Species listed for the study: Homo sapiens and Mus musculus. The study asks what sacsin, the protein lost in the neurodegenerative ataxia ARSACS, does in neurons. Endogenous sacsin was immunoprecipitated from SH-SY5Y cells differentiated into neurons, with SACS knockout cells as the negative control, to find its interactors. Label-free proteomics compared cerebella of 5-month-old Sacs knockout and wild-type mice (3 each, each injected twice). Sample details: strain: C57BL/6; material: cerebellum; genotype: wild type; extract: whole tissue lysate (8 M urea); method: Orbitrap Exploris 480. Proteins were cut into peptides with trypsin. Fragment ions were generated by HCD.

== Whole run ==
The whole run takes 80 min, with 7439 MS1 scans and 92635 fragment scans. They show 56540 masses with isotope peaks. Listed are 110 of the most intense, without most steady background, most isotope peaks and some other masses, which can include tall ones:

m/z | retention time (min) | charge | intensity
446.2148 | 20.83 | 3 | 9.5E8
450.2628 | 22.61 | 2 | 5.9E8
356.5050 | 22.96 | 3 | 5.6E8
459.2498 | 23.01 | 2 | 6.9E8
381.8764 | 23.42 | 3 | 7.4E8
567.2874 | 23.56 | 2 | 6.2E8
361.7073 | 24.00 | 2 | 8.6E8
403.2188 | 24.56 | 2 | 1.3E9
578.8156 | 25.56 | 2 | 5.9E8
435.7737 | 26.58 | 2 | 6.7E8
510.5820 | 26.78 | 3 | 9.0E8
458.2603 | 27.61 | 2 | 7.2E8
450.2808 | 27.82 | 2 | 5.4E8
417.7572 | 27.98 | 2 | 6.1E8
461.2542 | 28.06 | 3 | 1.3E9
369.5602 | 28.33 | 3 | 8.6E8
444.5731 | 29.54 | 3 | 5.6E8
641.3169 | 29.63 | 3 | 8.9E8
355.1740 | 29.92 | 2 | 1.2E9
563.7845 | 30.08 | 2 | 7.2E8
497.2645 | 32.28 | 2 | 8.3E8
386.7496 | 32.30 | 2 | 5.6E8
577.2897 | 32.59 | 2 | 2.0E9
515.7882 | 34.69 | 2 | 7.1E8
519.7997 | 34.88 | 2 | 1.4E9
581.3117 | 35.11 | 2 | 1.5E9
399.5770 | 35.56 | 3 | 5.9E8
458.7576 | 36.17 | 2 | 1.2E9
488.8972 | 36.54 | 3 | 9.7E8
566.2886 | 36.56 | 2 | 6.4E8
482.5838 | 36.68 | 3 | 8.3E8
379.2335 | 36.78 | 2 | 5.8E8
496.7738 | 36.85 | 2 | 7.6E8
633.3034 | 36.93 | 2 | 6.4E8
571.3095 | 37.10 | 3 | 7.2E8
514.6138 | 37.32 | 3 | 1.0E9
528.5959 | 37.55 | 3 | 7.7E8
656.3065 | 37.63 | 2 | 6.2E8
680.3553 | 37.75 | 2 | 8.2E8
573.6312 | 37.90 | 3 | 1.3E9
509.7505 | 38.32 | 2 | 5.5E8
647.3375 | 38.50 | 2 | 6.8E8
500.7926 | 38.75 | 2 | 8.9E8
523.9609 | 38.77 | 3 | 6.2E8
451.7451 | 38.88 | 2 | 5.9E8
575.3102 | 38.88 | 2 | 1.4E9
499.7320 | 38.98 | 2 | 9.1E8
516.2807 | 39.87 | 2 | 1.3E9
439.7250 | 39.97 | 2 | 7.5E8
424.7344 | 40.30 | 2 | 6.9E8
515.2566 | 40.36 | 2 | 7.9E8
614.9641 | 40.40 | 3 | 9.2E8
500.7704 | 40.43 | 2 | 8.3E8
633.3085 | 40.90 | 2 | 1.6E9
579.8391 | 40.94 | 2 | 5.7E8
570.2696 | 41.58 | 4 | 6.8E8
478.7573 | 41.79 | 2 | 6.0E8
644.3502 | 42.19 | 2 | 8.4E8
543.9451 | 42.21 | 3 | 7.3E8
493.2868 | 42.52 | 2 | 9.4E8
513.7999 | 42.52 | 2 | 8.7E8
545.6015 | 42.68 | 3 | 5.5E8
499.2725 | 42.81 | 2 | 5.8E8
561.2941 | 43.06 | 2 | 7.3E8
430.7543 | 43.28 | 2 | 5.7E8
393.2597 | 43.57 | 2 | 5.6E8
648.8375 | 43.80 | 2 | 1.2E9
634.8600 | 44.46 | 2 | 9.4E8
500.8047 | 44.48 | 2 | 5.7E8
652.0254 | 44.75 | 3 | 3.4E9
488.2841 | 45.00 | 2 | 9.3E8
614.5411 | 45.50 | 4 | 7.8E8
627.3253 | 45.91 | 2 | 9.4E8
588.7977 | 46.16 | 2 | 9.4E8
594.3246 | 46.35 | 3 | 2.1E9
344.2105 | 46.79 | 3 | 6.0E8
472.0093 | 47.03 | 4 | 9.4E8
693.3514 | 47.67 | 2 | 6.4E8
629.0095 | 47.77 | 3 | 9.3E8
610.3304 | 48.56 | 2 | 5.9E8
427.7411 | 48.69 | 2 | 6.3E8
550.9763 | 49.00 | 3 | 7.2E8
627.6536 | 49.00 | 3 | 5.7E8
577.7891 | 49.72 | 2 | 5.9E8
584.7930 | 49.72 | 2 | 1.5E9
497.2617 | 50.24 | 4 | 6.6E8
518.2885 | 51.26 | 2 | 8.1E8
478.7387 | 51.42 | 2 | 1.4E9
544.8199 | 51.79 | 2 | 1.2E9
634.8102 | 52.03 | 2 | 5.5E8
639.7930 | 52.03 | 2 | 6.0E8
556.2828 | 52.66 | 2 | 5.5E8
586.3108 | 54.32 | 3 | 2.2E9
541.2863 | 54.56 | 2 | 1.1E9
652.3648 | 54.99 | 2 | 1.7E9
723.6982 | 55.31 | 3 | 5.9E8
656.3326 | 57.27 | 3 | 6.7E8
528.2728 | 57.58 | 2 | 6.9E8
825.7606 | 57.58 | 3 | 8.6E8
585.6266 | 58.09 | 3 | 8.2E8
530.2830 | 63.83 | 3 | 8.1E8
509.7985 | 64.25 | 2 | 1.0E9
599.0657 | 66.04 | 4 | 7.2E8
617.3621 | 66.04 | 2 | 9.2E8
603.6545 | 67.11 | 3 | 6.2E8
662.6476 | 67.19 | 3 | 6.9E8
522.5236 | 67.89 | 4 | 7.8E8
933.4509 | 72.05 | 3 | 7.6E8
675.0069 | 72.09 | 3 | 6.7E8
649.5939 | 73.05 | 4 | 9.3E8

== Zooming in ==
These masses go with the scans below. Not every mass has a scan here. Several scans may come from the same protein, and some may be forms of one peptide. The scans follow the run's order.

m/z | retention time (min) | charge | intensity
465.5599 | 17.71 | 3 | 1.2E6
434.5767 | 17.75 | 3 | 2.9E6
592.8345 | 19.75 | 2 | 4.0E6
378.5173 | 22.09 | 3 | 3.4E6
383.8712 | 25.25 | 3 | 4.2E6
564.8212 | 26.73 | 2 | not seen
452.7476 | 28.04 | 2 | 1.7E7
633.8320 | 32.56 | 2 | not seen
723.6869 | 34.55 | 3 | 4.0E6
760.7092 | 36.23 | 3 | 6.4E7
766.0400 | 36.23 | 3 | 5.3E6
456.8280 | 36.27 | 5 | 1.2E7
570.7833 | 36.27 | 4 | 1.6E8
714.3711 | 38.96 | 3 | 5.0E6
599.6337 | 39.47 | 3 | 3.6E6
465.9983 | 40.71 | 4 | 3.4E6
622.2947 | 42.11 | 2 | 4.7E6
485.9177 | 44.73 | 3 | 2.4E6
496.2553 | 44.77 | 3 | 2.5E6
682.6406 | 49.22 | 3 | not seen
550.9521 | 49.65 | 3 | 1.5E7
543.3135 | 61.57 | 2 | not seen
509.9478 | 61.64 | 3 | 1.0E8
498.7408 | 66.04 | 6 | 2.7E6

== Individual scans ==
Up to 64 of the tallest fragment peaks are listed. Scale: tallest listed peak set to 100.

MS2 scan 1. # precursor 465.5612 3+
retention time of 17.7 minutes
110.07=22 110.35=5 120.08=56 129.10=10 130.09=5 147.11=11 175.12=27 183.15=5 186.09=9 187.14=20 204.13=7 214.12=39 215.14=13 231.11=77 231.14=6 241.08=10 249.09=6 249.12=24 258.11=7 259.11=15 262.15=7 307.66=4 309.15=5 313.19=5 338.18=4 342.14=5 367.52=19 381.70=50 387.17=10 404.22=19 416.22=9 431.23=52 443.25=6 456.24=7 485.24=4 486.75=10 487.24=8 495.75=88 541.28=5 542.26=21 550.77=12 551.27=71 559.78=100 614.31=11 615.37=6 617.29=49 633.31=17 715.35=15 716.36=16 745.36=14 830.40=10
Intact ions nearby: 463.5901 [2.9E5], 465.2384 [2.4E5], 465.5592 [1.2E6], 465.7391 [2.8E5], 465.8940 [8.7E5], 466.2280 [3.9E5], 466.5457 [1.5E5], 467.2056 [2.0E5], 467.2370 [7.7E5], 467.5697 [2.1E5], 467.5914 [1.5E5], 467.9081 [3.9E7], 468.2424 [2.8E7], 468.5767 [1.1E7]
Proposed peptides: {"EFQEVSRDTQR": "99%"}
Peaks accounted for: imm F (120.08), y1 (175.12), a2 (249.12), int(QE) (258.11), b2-H2O (259.11), y5^2 (338.18), y6^2 (381.70), b3-H2O (387.17), y3 (404.22), y7^2 (431.23), y8-H2O^2 (486.75), y8-NH3^2 (487.24), y8^2 (495.75), y9-H2O^2 (550.77), y9-NH3^2 (551.27), y9^2 (559.78), y10^2 (633.31), y6-NH3 (745.36)

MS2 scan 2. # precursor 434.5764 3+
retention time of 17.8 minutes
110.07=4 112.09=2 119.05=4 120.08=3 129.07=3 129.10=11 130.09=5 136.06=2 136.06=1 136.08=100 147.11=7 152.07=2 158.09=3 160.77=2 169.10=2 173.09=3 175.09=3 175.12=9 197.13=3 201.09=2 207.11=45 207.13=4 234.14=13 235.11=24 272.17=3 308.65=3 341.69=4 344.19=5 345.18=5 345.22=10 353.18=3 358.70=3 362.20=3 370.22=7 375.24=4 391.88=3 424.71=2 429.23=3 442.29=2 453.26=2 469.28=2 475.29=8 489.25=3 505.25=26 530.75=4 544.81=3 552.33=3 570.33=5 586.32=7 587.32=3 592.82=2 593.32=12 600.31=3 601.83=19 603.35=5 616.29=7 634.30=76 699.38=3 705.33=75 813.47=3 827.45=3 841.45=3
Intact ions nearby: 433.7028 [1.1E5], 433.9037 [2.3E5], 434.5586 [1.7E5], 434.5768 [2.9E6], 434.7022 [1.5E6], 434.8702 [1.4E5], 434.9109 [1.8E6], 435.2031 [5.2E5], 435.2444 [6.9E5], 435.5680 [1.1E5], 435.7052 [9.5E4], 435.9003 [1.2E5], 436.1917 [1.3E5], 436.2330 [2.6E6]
Proposed peptides: {"VNRVTEQLQSK": "99%"}
Peaks accounted for: imm R-NH3 (112.09), y1-H2O (129.10), y1-NH3 (130.09), y1 (147.11), y3-NH3^2 (173.09), y2 (234.14), b6-NH3^2 (341.69), y3-H2O (344.19), y3-NH3 (345.18), y3 (362.20), b3 (370.22), b4 (469.28), y4 (475.29), y9^2 (544.81), b5-H2O (552.33), b5 (570.33), y5-NH3 (586.32), y10-H2O^2 (592.82), y10-NH3^2 (593.32), y10^2 (601.83), y5 (603.35), b6 (699.38), b7 (827.45)

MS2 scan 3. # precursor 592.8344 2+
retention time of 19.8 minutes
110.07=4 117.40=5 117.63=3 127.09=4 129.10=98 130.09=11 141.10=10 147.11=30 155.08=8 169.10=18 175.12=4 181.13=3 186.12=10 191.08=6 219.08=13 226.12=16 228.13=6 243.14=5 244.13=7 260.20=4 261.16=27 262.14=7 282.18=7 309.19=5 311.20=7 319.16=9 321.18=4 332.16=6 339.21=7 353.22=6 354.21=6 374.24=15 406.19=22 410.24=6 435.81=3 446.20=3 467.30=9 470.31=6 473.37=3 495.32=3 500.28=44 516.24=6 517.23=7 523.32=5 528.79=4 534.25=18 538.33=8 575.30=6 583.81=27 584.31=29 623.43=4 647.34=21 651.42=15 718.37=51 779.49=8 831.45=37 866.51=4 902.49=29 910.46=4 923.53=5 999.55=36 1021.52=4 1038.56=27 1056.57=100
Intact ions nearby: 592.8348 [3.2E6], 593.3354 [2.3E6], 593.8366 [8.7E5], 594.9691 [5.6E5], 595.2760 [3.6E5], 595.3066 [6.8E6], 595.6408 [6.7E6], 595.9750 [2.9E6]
Proposed peptides: {"KGPALAIQSGDK": "99%"}
Peaks accounted for: int(GP-CO) (127.09), y1-H2O (129.10), y1-NH3 (130.09), y1 (147.11), int(GP) (155.08), b2-NH3 (169.10), b2 (186.12), int(GPA) (226.12), y2-H2O (244.13), b6-NH3^2 (261.16), y2 (262.14), int(PAL) (282.18), y3 (319.16), int(PALA) (353.22), b4 (354.21), y4 (406.19), b5 (467.30), y10^2 (500.28), y5-H2O (516.24), y5-NH3 (517.23), y11^2 (528.79), y5 (534.25), b6 (538.33), y6 (647.34), b7 (651.42), y7 (718.37), y8 (831.45), b9 (866.51), y9 (902.49), b10 (923.53), y10 (999.55), b11-NH3 (1021.52), b11 (1038.56), y11 (1056.57)

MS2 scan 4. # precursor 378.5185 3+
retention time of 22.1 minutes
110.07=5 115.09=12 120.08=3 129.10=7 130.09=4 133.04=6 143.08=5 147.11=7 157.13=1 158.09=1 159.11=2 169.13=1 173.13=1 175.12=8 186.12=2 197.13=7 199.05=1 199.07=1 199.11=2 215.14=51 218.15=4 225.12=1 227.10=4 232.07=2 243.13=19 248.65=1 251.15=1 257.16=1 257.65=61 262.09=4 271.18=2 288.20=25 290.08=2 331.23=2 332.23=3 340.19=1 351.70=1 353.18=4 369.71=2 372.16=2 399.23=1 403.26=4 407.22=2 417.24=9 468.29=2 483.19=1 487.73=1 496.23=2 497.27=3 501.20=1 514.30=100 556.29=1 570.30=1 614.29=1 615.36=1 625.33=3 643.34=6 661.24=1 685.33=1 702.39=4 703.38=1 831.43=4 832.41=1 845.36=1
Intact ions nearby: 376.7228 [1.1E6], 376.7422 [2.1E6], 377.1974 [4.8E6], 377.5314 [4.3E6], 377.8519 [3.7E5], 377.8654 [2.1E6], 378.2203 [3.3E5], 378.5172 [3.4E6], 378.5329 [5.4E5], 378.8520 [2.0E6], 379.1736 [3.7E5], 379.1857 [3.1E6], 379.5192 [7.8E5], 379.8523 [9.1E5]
Proposed peptides: {"AAC[Carbamidomethyl]ESFHLAK": "90%"}
Peaks accounted for: imm H (110.07), a2 (115.09), imm F (120.08), y1-H2O (129.10), y1-NH3 (130.09), imm C(cam) (133.04), b2 (143.08), y1 (147.11), y2 (218.15), y3 (331.23), y6^2 (351.70), y7-H2O^2 (407.22), y4 (468.29), y8-NH3^2 (487.73), y5 (615.36), y6 (702.39), y7 (831.43)

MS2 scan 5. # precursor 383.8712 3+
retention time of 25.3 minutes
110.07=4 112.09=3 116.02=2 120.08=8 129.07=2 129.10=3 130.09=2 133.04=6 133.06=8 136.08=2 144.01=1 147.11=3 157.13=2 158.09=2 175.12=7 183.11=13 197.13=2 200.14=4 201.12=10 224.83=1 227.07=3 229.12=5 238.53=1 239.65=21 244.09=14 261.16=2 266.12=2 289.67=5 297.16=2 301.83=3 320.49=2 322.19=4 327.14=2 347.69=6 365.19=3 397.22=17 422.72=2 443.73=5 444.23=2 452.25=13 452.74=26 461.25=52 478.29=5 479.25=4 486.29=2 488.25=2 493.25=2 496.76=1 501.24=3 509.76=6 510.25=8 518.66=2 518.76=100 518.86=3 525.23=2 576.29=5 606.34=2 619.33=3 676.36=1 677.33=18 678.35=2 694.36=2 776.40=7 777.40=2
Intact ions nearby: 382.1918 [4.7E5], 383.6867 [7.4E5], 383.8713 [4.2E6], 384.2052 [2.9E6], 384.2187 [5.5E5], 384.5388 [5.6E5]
Proposed peptides: {"LDQVTDRFR": "99%"}
Peaks accounted for: imm R-NH3 (112.09), imm F (120.08), y1-NH3 (158.09), y1 (175.12), a2 (201.12), b2 (229.12), y3^2 (239.65), int(DQ) (244.09), y4^2 (297.16), y2 (322.19), y5^2 (347.69), y6^2 (397.22), y7-H2O^2 (452.25), y7-NH3^2 (452.74), y7^2 (461.25), y3 (478.29), b8-H2O^2 (479.25), b8^2 (488.25), y8-H2O^2 (509.76), y8-NH3^2 (510.25), y8^2 (518.76), y4-NH3 (576.29), y5-H2O (676.36), y5-NH3 (677.33), y5 (694.36), y6-NH3 (776.40)

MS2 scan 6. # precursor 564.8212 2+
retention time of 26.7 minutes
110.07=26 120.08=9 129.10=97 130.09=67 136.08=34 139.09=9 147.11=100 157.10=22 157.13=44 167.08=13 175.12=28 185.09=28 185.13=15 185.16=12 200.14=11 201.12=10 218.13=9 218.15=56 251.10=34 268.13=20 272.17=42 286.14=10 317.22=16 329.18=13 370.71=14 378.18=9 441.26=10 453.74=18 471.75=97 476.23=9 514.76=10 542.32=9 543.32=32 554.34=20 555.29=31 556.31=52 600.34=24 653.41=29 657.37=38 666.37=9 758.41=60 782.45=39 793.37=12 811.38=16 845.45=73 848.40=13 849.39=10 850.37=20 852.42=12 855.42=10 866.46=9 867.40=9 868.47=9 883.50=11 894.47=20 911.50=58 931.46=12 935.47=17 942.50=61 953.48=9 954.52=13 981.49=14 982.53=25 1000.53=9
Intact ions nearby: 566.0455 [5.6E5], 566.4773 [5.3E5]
Proposed peptides: {"[Carbamyl]-RQIIVEEAK": "45%"}
Peaks accounted for: y1-H2O (129.10), y1-NH3 (130.09), y1 (147.11), y2-H2O (200.14), y2-NH3 (201.12), y2 (218.15), y3-H2O (329.18), b3 (441.26), y4 (476.23), b4 (554.34), precursor-NH3^2 (556.31), b5 (653.41), b6 (782.45), a7 (883.50), b7-NH3 (894.47), b7 (911.50), b8 (982.53)

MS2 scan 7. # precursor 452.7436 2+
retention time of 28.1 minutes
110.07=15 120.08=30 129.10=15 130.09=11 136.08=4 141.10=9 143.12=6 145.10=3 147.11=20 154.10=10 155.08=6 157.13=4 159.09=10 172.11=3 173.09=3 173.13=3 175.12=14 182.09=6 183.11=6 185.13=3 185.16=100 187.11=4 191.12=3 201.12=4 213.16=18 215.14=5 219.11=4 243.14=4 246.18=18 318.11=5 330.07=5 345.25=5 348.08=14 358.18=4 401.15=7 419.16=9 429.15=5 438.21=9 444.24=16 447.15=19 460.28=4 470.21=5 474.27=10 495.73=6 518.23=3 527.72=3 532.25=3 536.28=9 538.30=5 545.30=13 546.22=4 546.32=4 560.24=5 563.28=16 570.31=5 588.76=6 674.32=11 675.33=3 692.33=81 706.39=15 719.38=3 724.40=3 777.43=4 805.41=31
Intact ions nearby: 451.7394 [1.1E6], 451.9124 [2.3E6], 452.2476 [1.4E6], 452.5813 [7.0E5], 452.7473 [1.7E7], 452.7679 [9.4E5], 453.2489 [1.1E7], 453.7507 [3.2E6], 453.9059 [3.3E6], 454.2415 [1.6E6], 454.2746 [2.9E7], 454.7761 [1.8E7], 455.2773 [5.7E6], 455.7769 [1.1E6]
Proposed peptides: {"VIECDVVK": "99%"}
Peaks accounted for: y1-H2O (129.10), y1-NH3 (130.09), y1 (147.11), a2 (185.16), b2 (213.16), int(IE-CO) (215.14), int(IE) (243.14), y2 (246.18), int(CDV) (318.11), int(ECD-H2O) (330.07), y3 (345.25), int(ECD) (348.08), int(ECDV) (447.15), y4 (460.28), b5 (560.24), y5 (563.28), y6-H2O (674.32), y6 (692.33), y7 (805.41)

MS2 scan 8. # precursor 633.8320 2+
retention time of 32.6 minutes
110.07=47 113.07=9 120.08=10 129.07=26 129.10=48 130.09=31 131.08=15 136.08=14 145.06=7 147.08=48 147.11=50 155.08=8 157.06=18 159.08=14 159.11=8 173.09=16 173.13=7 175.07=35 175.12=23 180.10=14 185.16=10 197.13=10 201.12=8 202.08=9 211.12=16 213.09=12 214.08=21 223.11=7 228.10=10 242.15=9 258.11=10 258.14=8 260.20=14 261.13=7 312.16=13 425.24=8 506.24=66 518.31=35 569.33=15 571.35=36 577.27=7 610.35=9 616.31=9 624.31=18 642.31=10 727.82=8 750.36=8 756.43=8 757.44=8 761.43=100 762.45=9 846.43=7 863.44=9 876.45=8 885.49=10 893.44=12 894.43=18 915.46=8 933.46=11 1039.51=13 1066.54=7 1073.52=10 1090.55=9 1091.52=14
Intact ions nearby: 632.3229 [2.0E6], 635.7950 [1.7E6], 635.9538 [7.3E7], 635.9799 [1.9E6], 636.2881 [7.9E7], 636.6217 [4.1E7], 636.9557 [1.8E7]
Proposed peptides: {"ARYDPFLQTR": "99%"}
Peaks accounted for: imm F (120.08), imm Y (136.08), y1 (175.12), b2-NH3 (211.12), b4 (506.24), b6 (750.36), y6 (761.43), b7 (863.44), y7 (876.45)

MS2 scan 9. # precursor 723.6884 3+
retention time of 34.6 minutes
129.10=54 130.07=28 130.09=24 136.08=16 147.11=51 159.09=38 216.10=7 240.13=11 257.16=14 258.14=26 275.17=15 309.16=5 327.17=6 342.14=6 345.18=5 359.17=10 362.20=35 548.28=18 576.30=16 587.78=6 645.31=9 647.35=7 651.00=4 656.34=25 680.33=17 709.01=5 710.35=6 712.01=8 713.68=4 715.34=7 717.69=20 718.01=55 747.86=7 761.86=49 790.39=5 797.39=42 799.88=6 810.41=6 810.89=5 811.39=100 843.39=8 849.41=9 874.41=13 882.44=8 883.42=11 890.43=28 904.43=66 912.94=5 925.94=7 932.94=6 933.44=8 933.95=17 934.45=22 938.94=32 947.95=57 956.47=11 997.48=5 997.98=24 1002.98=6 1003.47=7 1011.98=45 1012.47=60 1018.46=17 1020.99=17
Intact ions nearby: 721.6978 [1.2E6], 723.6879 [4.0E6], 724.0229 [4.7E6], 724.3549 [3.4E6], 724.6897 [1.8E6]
Proposed peptides: {"SDRIVTCGADRNAYVWSQK": "99%"}
Peaks accounted for: y1-H2O (129.10), y1-NH3 (130.09), imm Y (136.08), y1 (147.11), imm W (159.09), int(SQ) (216.10), y2-H2O (257.16), y2-NH3 (258.14), y2 (275.17), b3-NH3 (342.14), y3-NH3 (345.18), b3 (359.17), y3 (362.20), y4 (548.28), y9^2 (576.30), b11^2 (587.78), y5 (647.35), y17^3 (656.34), b13^2 (680.33), precursor-H2O^3 (717.69), precursor-NH3^3 (718.01), b14^2 (761.86), y14^2 (799.88), y6 (810.41), b15^2 (811.39), y15^2 (849.41), b16^2 (904.43), b17-H2O^2 (938.94), b17^2 (947.95), b18-NH3^2 (1003.47), b18^2 (1011.98), b18^2 isotope (1012.47), b10 (1018.46)

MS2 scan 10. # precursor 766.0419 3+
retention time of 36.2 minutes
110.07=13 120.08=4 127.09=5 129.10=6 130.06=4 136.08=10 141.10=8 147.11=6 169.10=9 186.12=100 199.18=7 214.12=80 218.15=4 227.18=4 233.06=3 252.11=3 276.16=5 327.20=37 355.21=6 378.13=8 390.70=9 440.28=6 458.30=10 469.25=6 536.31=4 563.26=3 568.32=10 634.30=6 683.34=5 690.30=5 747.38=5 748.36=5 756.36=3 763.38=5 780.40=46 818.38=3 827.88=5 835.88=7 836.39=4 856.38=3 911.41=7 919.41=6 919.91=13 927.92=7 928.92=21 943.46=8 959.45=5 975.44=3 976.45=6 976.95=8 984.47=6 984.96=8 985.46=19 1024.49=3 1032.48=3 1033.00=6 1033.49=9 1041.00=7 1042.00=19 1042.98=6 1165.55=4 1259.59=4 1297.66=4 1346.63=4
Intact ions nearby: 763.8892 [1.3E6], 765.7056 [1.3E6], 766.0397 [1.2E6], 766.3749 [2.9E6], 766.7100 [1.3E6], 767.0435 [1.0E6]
Proposed peptides: {"NVIIW[Oxidation]GNHSSTQYPDVNHAK": "45%", "NVIIWGNH[Oxidation]SSTQYPDVNHAK": "25%"}
Peaks accounted for, assuming the first: imm H (110.07), y1-H2O (129.10), imm Y (136.08), y1 (147.11), a2 (186.12), int(II-CO) (199.18), b2 (214.12), y2 (218.15), int(II) (227.18), int(NH) (252.11), b3 (327.20), y3 (355.21), y7^2 (390.70), b4 (440.28), y4 (469.25), int(PDVNH) (563.26), y5 (568.32), int(PDVNHA) (634.30), y6 (683.34), y7-NH3 (763.38), y7 (780.40), y15^2 (827.88), y16-H2O^2 (919.91), y16^2 (928.92), y8 (943.46), y17-H2O^2 (976.45), y17-NH3^2 (976.95), y17^2 (985.46), y18-H2O^2 (1033.00), y18-NH3^2 (1033.49), y18^2 (1042.00), y11 (1259.59), y12 (1346.63)

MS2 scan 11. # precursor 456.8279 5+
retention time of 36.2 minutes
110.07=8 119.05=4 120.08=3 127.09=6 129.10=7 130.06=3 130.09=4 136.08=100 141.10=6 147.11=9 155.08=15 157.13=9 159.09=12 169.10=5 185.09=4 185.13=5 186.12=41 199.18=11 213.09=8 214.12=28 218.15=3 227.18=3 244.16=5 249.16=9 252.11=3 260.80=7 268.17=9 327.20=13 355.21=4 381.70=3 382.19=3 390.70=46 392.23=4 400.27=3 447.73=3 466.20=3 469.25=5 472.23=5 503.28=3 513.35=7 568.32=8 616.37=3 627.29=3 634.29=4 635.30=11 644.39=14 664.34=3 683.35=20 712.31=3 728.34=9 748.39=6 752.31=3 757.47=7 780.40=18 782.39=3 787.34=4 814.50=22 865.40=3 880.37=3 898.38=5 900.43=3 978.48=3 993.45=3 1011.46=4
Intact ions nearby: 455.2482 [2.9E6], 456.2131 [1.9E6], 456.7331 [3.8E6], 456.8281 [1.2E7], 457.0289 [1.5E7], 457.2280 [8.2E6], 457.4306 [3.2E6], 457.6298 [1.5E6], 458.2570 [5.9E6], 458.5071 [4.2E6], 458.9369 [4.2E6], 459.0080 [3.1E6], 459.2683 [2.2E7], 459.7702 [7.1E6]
Proposed peptides: {"NVIIWGNHSSTQYPDVNHAK": "99%"}
Peaks accounted for: imm H (110.07), y1-H2O (129.10), y1-NH3 (130.09), imm Y (136.08), y1 (147.11), imm W (159.09), int(PD-CO) (185.09), a2 (186.12), int(II-CO) (199.18), int(PD) (213.09), b2 (214.12), y2 (218.15), int(II) (227.18), int(NH) (252.11), y7^3 (260.80), b3 (327.20), y3 (355.21), y7-H2O^2 (381.70), y7-NH3^2 (382.19), y7^2 (390.70), int(DVNH) (466.20), y4 (469.25), y8^2 (472.23), y5 (568.32), int(PDVNHA) (634.29), y6 (683.35), y7 (780.40)

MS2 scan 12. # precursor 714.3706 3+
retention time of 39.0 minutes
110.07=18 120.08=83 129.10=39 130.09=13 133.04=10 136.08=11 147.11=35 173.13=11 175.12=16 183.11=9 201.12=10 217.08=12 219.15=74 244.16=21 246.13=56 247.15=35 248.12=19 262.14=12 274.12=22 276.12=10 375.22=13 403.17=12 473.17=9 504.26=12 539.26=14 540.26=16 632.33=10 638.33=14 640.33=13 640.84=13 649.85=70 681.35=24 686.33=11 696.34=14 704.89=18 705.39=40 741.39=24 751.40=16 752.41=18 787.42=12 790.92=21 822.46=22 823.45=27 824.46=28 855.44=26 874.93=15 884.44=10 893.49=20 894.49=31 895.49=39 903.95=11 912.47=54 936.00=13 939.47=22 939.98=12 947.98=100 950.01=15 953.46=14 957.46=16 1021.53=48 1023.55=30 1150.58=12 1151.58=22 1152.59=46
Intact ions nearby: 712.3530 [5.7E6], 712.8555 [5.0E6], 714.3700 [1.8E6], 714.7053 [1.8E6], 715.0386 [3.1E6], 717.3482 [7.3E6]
Proposed peptides: {"VFANEVNSHREQIIELDK": "99%"}
Peaks accounted for: imm H (110.07), imm F (120.08), y1-H2O (129.10), y1-NH3 (130.09), y1 (147.11), a2 (219.15), b2 (247.15), y2 (262.14), y3 (375.22), y4 (504.26), y10-NH3^2 (632.33), y10^2 (640.84), y17^3 (681.35), y12^2 (741.39), y13^2 (790.92), y14^2 (855.44), b15-H2O^2 (874.93), y15-NH3^2 (903.95), y15^2 (912.47), y16-NH3^2 (939.47), y16^2 (947.98), y17^2 (1021.53)

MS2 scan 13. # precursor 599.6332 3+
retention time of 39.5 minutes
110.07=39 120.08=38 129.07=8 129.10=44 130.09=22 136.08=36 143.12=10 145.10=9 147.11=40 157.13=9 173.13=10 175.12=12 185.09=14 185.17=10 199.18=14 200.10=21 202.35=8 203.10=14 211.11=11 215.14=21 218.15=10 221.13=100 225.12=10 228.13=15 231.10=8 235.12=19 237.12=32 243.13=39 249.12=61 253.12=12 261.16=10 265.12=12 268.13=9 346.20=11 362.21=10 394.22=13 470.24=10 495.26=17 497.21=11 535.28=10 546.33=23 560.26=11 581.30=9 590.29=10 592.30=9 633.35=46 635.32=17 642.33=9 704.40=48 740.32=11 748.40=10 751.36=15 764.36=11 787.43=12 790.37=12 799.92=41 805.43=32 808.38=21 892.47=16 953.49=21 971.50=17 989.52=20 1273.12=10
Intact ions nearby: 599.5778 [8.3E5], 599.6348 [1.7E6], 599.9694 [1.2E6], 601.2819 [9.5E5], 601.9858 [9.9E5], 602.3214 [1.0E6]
Proposed peptides: {"TFIETTDPSTASSLQAK": "99%"}
Peaks accounted for: imm F (120.08), y1-H2O (129.10), y1-NH3 (130.09), y1 (147.11), int(PS) (185.09), int(QA) (200.10), int(TT) (203.10), int(IE-CO) (215.14), y2 (218.15), a2 (221.13), int(IE-H2O) (225.12), int(IE) (243.13), b2 (249.12), int(FI) (261.16), y3 (346.20), b3 (362.21), y8-H2O^2 (394.22), y10^2 (495.26), y5 (546.33), b5 (592.30), y6 (633.35), y7 (704.40), y8-H2O (787.43), b7-H2O (790.37), y8 (805.43), b7 (808.38), y9 (892.47), y10-H2O (971.50), y10 (989.52)

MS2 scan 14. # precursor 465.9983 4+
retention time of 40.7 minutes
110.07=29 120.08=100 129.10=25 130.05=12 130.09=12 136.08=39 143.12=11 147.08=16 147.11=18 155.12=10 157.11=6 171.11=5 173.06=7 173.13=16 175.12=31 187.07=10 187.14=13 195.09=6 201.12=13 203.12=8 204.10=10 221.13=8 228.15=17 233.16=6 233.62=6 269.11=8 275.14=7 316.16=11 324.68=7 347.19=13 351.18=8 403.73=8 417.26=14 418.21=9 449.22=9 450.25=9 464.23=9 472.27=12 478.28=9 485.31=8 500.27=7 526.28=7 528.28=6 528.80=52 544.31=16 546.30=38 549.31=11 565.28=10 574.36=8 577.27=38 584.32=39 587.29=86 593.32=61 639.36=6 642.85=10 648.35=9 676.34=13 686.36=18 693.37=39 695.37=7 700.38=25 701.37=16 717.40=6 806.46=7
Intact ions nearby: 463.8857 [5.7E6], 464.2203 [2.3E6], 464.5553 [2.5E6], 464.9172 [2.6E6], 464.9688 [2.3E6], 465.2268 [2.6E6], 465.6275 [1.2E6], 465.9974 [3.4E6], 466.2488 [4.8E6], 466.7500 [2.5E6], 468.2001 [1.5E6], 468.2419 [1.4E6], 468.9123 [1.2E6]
Proposed peptides: {"YREQVETLRPWIDR": "99%"}
Peaks accounted for: imm Y (136.08), y1-H2O (157.11), y1 (175.12), b3 (449.22), y7^2 (478.28), y8^2 (528.80), b4 (577.27), y9-H2O^2 (584.32), y9^2 (593.32), y10^2 (642.85), a5 (648.35), b5 (676.34), y5 (686.36)
Another precursor seems to contribute: RAPFDLFENRK, charge 3, m/z 464.92; its peaks: y1 (147.11), b2 (228.15), y3 (417.26), b4 (472.27), y4 (546.30), b5 (587.29), y5 (693.37), b6 (700.38)

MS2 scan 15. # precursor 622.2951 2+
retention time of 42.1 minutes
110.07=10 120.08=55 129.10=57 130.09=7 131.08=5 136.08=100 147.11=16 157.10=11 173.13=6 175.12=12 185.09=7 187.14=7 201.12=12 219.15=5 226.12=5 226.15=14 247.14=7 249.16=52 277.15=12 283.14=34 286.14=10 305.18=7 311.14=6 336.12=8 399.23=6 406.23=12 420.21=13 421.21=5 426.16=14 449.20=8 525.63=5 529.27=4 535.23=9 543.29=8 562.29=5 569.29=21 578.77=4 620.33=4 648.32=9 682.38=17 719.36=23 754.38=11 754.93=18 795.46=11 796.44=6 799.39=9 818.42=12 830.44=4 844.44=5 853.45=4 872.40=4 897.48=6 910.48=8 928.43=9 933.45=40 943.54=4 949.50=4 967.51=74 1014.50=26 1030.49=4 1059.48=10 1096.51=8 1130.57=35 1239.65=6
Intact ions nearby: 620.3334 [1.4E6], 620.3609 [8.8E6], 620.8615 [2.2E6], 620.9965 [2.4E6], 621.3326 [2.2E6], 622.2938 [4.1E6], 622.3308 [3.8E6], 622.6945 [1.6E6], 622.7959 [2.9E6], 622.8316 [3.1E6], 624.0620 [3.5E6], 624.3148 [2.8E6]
Proposed peptides: {"FYDVALDTGDK": "99%"}
Peaks accounted for: imm F (120.08), y1-H2O (129.10), y1-NH3 (130.09), imm Y (136.08), y1 (147.11), a2 (283.14), int(DVA) (286.14), b2 (311.14), int(DVAL) (399.23), y4 (420.21), b3 (426.16), int(YDVA) (449.20), y5 (535.23), y6 (648.32), y7 (719.36), y8 (818.42), y9 (933.45), y10 (1096.51)
Another precursor seems to contribute: LSDYFPKPYPNPEAAR, charge 3, m/z 622.31; its peaks: y1 (175.12), b2 (201.12), y5 (543.29), y7 (754.38), y9 (1014.50), y11 (1239.65)

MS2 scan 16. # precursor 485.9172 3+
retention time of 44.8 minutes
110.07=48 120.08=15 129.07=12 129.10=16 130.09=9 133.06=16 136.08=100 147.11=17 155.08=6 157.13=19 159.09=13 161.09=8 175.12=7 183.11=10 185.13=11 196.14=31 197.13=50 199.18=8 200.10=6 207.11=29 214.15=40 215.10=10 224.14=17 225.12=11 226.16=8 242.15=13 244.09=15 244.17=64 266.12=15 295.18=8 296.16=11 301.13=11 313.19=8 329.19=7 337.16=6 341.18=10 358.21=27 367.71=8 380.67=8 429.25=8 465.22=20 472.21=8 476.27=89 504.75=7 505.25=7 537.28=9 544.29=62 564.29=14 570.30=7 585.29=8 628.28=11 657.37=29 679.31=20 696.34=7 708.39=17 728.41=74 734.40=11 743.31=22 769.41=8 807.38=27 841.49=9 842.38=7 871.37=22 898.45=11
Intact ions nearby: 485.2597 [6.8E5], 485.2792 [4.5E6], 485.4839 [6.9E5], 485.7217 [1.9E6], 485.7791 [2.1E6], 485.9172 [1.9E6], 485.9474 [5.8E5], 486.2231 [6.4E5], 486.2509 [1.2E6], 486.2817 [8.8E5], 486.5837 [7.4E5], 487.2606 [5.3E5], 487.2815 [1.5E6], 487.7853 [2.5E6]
Proposed peptides: {"TSQLQEALLHCGR": "70%"}
Peaks accounted for: imm H (110.07), a2 (161.09), y1 (175.12), y6-NH3^2 (341.18), y4 (472.21), y9-H2O^2 (504.75), y9-NH3^2 (505.25), y10^2 (570.30), y5 (585.29), y7 (769.41), y8 (898.45)

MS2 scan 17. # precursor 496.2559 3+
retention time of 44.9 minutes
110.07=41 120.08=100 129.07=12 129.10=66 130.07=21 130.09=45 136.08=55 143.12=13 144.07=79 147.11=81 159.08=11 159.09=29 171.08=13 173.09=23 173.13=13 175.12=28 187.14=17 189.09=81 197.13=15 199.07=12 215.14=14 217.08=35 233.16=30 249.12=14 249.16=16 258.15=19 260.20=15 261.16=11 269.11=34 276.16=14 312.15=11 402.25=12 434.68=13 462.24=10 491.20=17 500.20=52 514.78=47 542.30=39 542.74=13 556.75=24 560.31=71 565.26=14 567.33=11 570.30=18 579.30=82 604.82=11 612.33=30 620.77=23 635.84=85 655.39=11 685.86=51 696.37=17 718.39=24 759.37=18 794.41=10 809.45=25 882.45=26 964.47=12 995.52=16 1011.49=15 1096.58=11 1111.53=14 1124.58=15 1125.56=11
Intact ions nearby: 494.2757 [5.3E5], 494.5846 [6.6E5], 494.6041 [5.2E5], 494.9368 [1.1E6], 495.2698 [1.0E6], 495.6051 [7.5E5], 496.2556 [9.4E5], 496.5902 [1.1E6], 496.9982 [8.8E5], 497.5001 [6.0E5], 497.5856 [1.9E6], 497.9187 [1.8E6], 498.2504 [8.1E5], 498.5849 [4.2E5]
Proposed peptides: {"DTLELRPAEWEK": "99%"}
Peaks accounted for: y1-H2O (129.10), y1-NH3 (130.09), y1 (147.11), imm W (159.09), a2 (189.09), b2-H2O (199.07), b2 (217.08), y2-H2O (258.15), y2 (276.16), b3-H2O (312.15), y3 (462.24), y8^2 (514.78), y9-H2O^2 (570.30), y9^2 (579.30), y10^2 (635.84), y6 (759.37)

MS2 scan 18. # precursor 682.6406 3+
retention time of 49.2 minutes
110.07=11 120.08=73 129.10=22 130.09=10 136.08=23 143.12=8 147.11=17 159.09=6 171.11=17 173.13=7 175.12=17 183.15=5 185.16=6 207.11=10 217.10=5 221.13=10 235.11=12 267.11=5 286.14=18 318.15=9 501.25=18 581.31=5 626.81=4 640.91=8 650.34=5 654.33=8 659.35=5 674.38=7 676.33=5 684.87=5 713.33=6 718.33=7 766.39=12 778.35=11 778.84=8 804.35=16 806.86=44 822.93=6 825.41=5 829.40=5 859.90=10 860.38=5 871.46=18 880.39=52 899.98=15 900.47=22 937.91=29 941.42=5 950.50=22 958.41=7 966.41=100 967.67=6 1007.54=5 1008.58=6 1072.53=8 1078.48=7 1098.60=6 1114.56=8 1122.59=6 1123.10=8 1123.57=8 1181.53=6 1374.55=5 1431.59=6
Proposed peptides: {"IGDFGMSRDVYSTDYYR selected as M+1": "99%"}
Peaks accounted for: imm F (120.08), imm Y (136.08), a2 (143.12), b2 (171.11), y1 (175.12), b3 (286.14), y3 (501.25), y12^2 (778.35), y6 (804.35), y13^2 (806.86), y14^2 (880.39), y15^2 (937.91), y16^2 (966.41), b10 (1078.48)

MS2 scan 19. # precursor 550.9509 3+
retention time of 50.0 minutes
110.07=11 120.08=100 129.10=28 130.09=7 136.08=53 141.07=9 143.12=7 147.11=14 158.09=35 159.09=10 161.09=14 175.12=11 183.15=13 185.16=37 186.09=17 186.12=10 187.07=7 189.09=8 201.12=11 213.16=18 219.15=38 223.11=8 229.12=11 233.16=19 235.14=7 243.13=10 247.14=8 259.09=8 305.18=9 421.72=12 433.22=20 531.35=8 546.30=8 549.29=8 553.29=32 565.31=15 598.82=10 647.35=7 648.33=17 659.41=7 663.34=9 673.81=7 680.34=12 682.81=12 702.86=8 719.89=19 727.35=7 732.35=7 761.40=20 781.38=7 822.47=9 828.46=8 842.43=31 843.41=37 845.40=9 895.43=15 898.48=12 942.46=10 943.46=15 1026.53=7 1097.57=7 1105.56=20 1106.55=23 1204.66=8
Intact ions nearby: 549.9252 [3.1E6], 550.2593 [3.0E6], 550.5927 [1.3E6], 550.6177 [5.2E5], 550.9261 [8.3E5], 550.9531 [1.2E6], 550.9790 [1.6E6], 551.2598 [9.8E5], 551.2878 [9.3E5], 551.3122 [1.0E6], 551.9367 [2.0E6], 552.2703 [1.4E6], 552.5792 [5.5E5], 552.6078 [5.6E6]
Proposed peptides: {"FVEGLPINDFSREK": "90%"}
Peaks accounted for: imm F (120.08), y1-H2O (129.10), y1-NH3 (130.09), y1 (147.11), a2 (219.15), b2 (247.14), y9^2 (553.29), y12^2 (702.86), y6 (781.38), y7 (895.43), y9 (1105.56)
Another precursor seems to contribute: LVLEVAQHLGESTVR, charge 3, m/z 550.98; its peaks: y1 (175.12), b2 (213.16), y6 (648.33), y8 (898.48), y9 (1026.53), y10 (1097.57)

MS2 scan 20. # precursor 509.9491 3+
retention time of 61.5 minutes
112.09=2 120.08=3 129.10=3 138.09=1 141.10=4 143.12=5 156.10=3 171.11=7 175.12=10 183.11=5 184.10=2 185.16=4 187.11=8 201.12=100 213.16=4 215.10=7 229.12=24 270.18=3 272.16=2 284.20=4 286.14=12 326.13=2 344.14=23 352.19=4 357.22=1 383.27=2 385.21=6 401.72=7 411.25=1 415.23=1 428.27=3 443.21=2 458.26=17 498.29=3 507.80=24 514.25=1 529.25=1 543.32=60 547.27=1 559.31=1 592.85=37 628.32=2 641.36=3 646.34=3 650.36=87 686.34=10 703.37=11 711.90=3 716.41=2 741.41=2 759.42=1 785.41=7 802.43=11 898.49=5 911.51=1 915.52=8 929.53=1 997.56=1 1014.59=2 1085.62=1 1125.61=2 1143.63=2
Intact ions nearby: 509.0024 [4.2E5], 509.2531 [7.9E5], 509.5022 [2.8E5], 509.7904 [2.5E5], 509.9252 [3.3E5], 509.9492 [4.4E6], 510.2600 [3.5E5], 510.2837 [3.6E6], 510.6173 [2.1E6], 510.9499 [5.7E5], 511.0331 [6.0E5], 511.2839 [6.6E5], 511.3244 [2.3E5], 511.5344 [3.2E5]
Proposed peptides: {"DLDVAVLVGSMPRR": "99%"}
Peaks accounted for: imm R-NH3 (112.09), int(VA-CO) (143.12), int(VA) (171.11), y1 (175.12), int(VL-CO) (185.16), int(DV-CO) (187.11), a2 (201.12), int(VL) (213.16), int(DV) (215.10), b2 (229.12), int(VAV) (270.18), int(AVL) (284.20), int(DVA) (286.14), b3-H2O (326.13), b3 (344.14), y6^2 (352.19), int(VAVL) (383.27), int(DVAV) (385.21), y7^2 (401.72), y3-NH3 (411.25), y3 (428.27), b4 (443.21), y8^2 (458.26), y9^2 (507.80), b5 (514.25), y10^2 (543.32), y4 (559.31), y11^2 (592.85), y12-H2O^2 (641.36), y5 (646.34), y12^2 (650.36), y6-NH3 (686.34), y6 (703.37), y7-NH3 (785.41), y7 (802.43), y8-NH3 (898.49), y8 (915.52), y9-NH3 (997.56), y9 (1014.59), y10 (1085.62)

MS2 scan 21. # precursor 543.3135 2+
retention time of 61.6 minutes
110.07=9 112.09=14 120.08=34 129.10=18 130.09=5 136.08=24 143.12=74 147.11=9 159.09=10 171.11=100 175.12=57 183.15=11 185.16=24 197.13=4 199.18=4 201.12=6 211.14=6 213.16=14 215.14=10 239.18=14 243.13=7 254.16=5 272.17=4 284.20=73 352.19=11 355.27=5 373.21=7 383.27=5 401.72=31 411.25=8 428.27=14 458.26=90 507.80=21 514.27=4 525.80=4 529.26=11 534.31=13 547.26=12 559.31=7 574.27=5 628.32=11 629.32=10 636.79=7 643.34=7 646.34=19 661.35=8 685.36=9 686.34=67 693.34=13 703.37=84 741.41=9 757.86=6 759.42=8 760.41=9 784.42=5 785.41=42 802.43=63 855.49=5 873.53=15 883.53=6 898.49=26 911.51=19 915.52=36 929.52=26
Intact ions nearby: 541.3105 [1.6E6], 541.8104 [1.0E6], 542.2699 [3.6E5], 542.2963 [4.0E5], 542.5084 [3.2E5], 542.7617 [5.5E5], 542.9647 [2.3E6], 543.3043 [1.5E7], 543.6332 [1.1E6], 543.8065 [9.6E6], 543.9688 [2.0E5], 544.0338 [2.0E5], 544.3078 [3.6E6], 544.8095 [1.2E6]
Against scan 20, this peptide measures about 442.21 Da lighter. Shared peaks include scan 20's y5, y6, y6^2, y7, y7^2, y8, y8^2 and y9^2.
Proposed peptides: {"AVLVGSMPRR": "99%"}
Peaks accounted for: imm R-NH3 (112.09), a2 (143.12), b2 (171.11), y1 (175.12), int(VL-CO) (185.16), int(VL) (213.16), int(PR) (254.16), b3 (284.20), y6^2 (352.19), a4 (355.27), b4 (383.27), y7^2 (401.72), y3-NH3 (411.25), y3 (428.27), y8^2 (458.26), y9^2 (507.80), precursor-H2O^2 (534.31), y4 (559.31), y5-NH3 (629.32), y5 (646.34), y6-H2O (685.36), y6-NH3 (686.34), y6 (703.37), y7-H2O (784.42), y7-NH3 (785.41), y7 (802.43), y8-NH3 (898.49), b9 (911.51), y8 (915.52)

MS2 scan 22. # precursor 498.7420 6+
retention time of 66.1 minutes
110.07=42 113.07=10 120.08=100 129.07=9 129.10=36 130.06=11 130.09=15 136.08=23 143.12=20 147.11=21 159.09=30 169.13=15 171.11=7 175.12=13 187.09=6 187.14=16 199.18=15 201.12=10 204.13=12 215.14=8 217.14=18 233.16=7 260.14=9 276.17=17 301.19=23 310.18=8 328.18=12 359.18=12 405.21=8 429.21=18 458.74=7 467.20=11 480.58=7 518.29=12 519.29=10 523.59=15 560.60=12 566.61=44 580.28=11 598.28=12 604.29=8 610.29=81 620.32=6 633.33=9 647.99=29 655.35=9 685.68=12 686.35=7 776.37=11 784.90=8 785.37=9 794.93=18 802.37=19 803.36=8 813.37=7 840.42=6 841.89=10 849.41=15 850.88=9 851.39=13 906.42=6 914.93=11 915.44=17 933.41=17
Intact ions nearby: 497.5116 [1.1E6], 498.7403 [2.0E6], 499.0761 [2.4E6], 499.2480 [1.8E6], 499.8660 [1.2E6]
Proposed peptides: {"FQHQGFGMLLMEEAERIAREEHGSGK": "90%"}
Peaks accounted for: imm H (110.07), imm F (120.08), y1-H2O (129.10), y1-NH3 (130.09), y1 (147.11), y2 (204.13), b8^2 (467.20), y13^3 (480.58), y14^3 (523.59), y15^3 (566.61), b10^2 (580.28), b5 (598.28), y16^3 (610.29), y17^3 (647.99), y18^3 (685.68), y14-NH3^2 (776.37), y14^2 (784.90), b7 (802.37), y15-H2O^2 (840.42), y15^2 (849.41), y16-NH3^2 (906.42), y16^2 (914.93), y16^2 isotope (915.44), b8 (933.41)

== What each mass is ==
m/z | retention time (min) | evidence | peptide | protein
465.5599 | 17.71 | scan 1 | EFQEVSRDTQR | Dst
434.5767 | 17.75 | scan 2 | VNRVTEQLQSK | Dst
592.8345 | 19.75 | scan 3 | KGPALAIQSGDK | Rbm14
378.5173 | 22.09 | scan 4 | AAC[Carbamidomethyl]ESFHLAK | Elp3
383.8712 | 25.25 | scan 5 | LDQVTDRFR | Dst
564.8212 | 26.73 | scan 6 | [Carbamyl]-RQIIVEEAK (only a guess) | Cfl2, if the peptide is right
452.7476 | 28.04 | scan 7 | VIECDVVK | Rbm14
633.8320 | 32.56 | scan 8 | ARYDPFLQTR | Elp3
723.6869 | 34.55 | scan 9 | SDRIVTCGADRNAYVWSQK | Arpc1a
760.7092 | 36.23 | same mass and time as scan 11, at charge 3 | NVIIWGNHSSTQYPDVNHAK | Mdh1
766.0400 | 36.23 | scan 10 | NVIIW[Oxidation]GNHSSTQYPDVNHAK (only a guess) | Mdh1, if the peptide is right
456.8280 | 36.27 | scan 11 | NVIIWGNHSSTQYPDVNHAK | Mdh1
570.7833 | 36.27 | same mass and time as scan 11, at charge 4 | NVIIWGNHSSTQYPDVNHAK | Mdh1
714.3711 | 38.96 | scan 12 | VFANEVNSHREQIIELDK | Dst
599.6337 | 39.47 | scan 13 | TFIETTDPSTASSLQAK | Dst
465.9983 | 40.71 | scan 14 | YREQVETLRPWIDR | Dst
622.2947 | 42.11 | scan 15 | FYDVALDTGDK | Csad
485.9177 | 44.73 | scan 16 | TSQLQEALLHCGR (uncertain) | Dst, if the peptide is right
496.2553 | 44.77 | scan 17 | DTLELRPAEWEK | Adgrb3
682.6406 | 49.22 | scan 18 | IGDFGMSRDVYSTDYYR selected as M+1 | Ntrk2 (or a close relative)
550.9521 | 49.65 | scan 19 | FVEGLPINDFSREK | Mdh1
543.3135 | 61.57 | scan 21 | AVLVGSMPRR | Mdh1
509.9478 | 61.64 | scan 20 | DLDVAVLVGSMPRR | Mdh1
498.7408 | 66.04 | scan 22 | FQHQGFGMLLMEEAERIAREEHGSGK | Elp3

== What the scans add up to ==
- Scans 1, 2, 5, 12, 13 and 14: 6 peptides of Dystonin (Dst, Q91ZU6). These scans cover residues 3949-3957, 4154-4170, 4891-4904, 4974-4984, 4997-5007 and 6462-6479 of its 7393 residues. Scan 16 may belong here too.
- Scans 3 and 7: 2 peptides of RNA-binding protein 14 (Rbm14, Q8C2Q3). These scans cover residues 105-112 and 153-164 of its 669 residues.
- Scans 4, 8 and 22: 3 peptides of Elongator complex protein 3 (Elp3, Q9CZX0). These scans cover residues 140-149, 266-275 and 492-517 of its 547 residues.
- Scans 11, 19, 20 and 21: 4 peptides of Malate dehydrogenase, cytoplasmic (Mdh1, P14152). These scans cover residues 80-93, 180-199 and 299-312 of its 334 residues. Scan 10 may belong here too.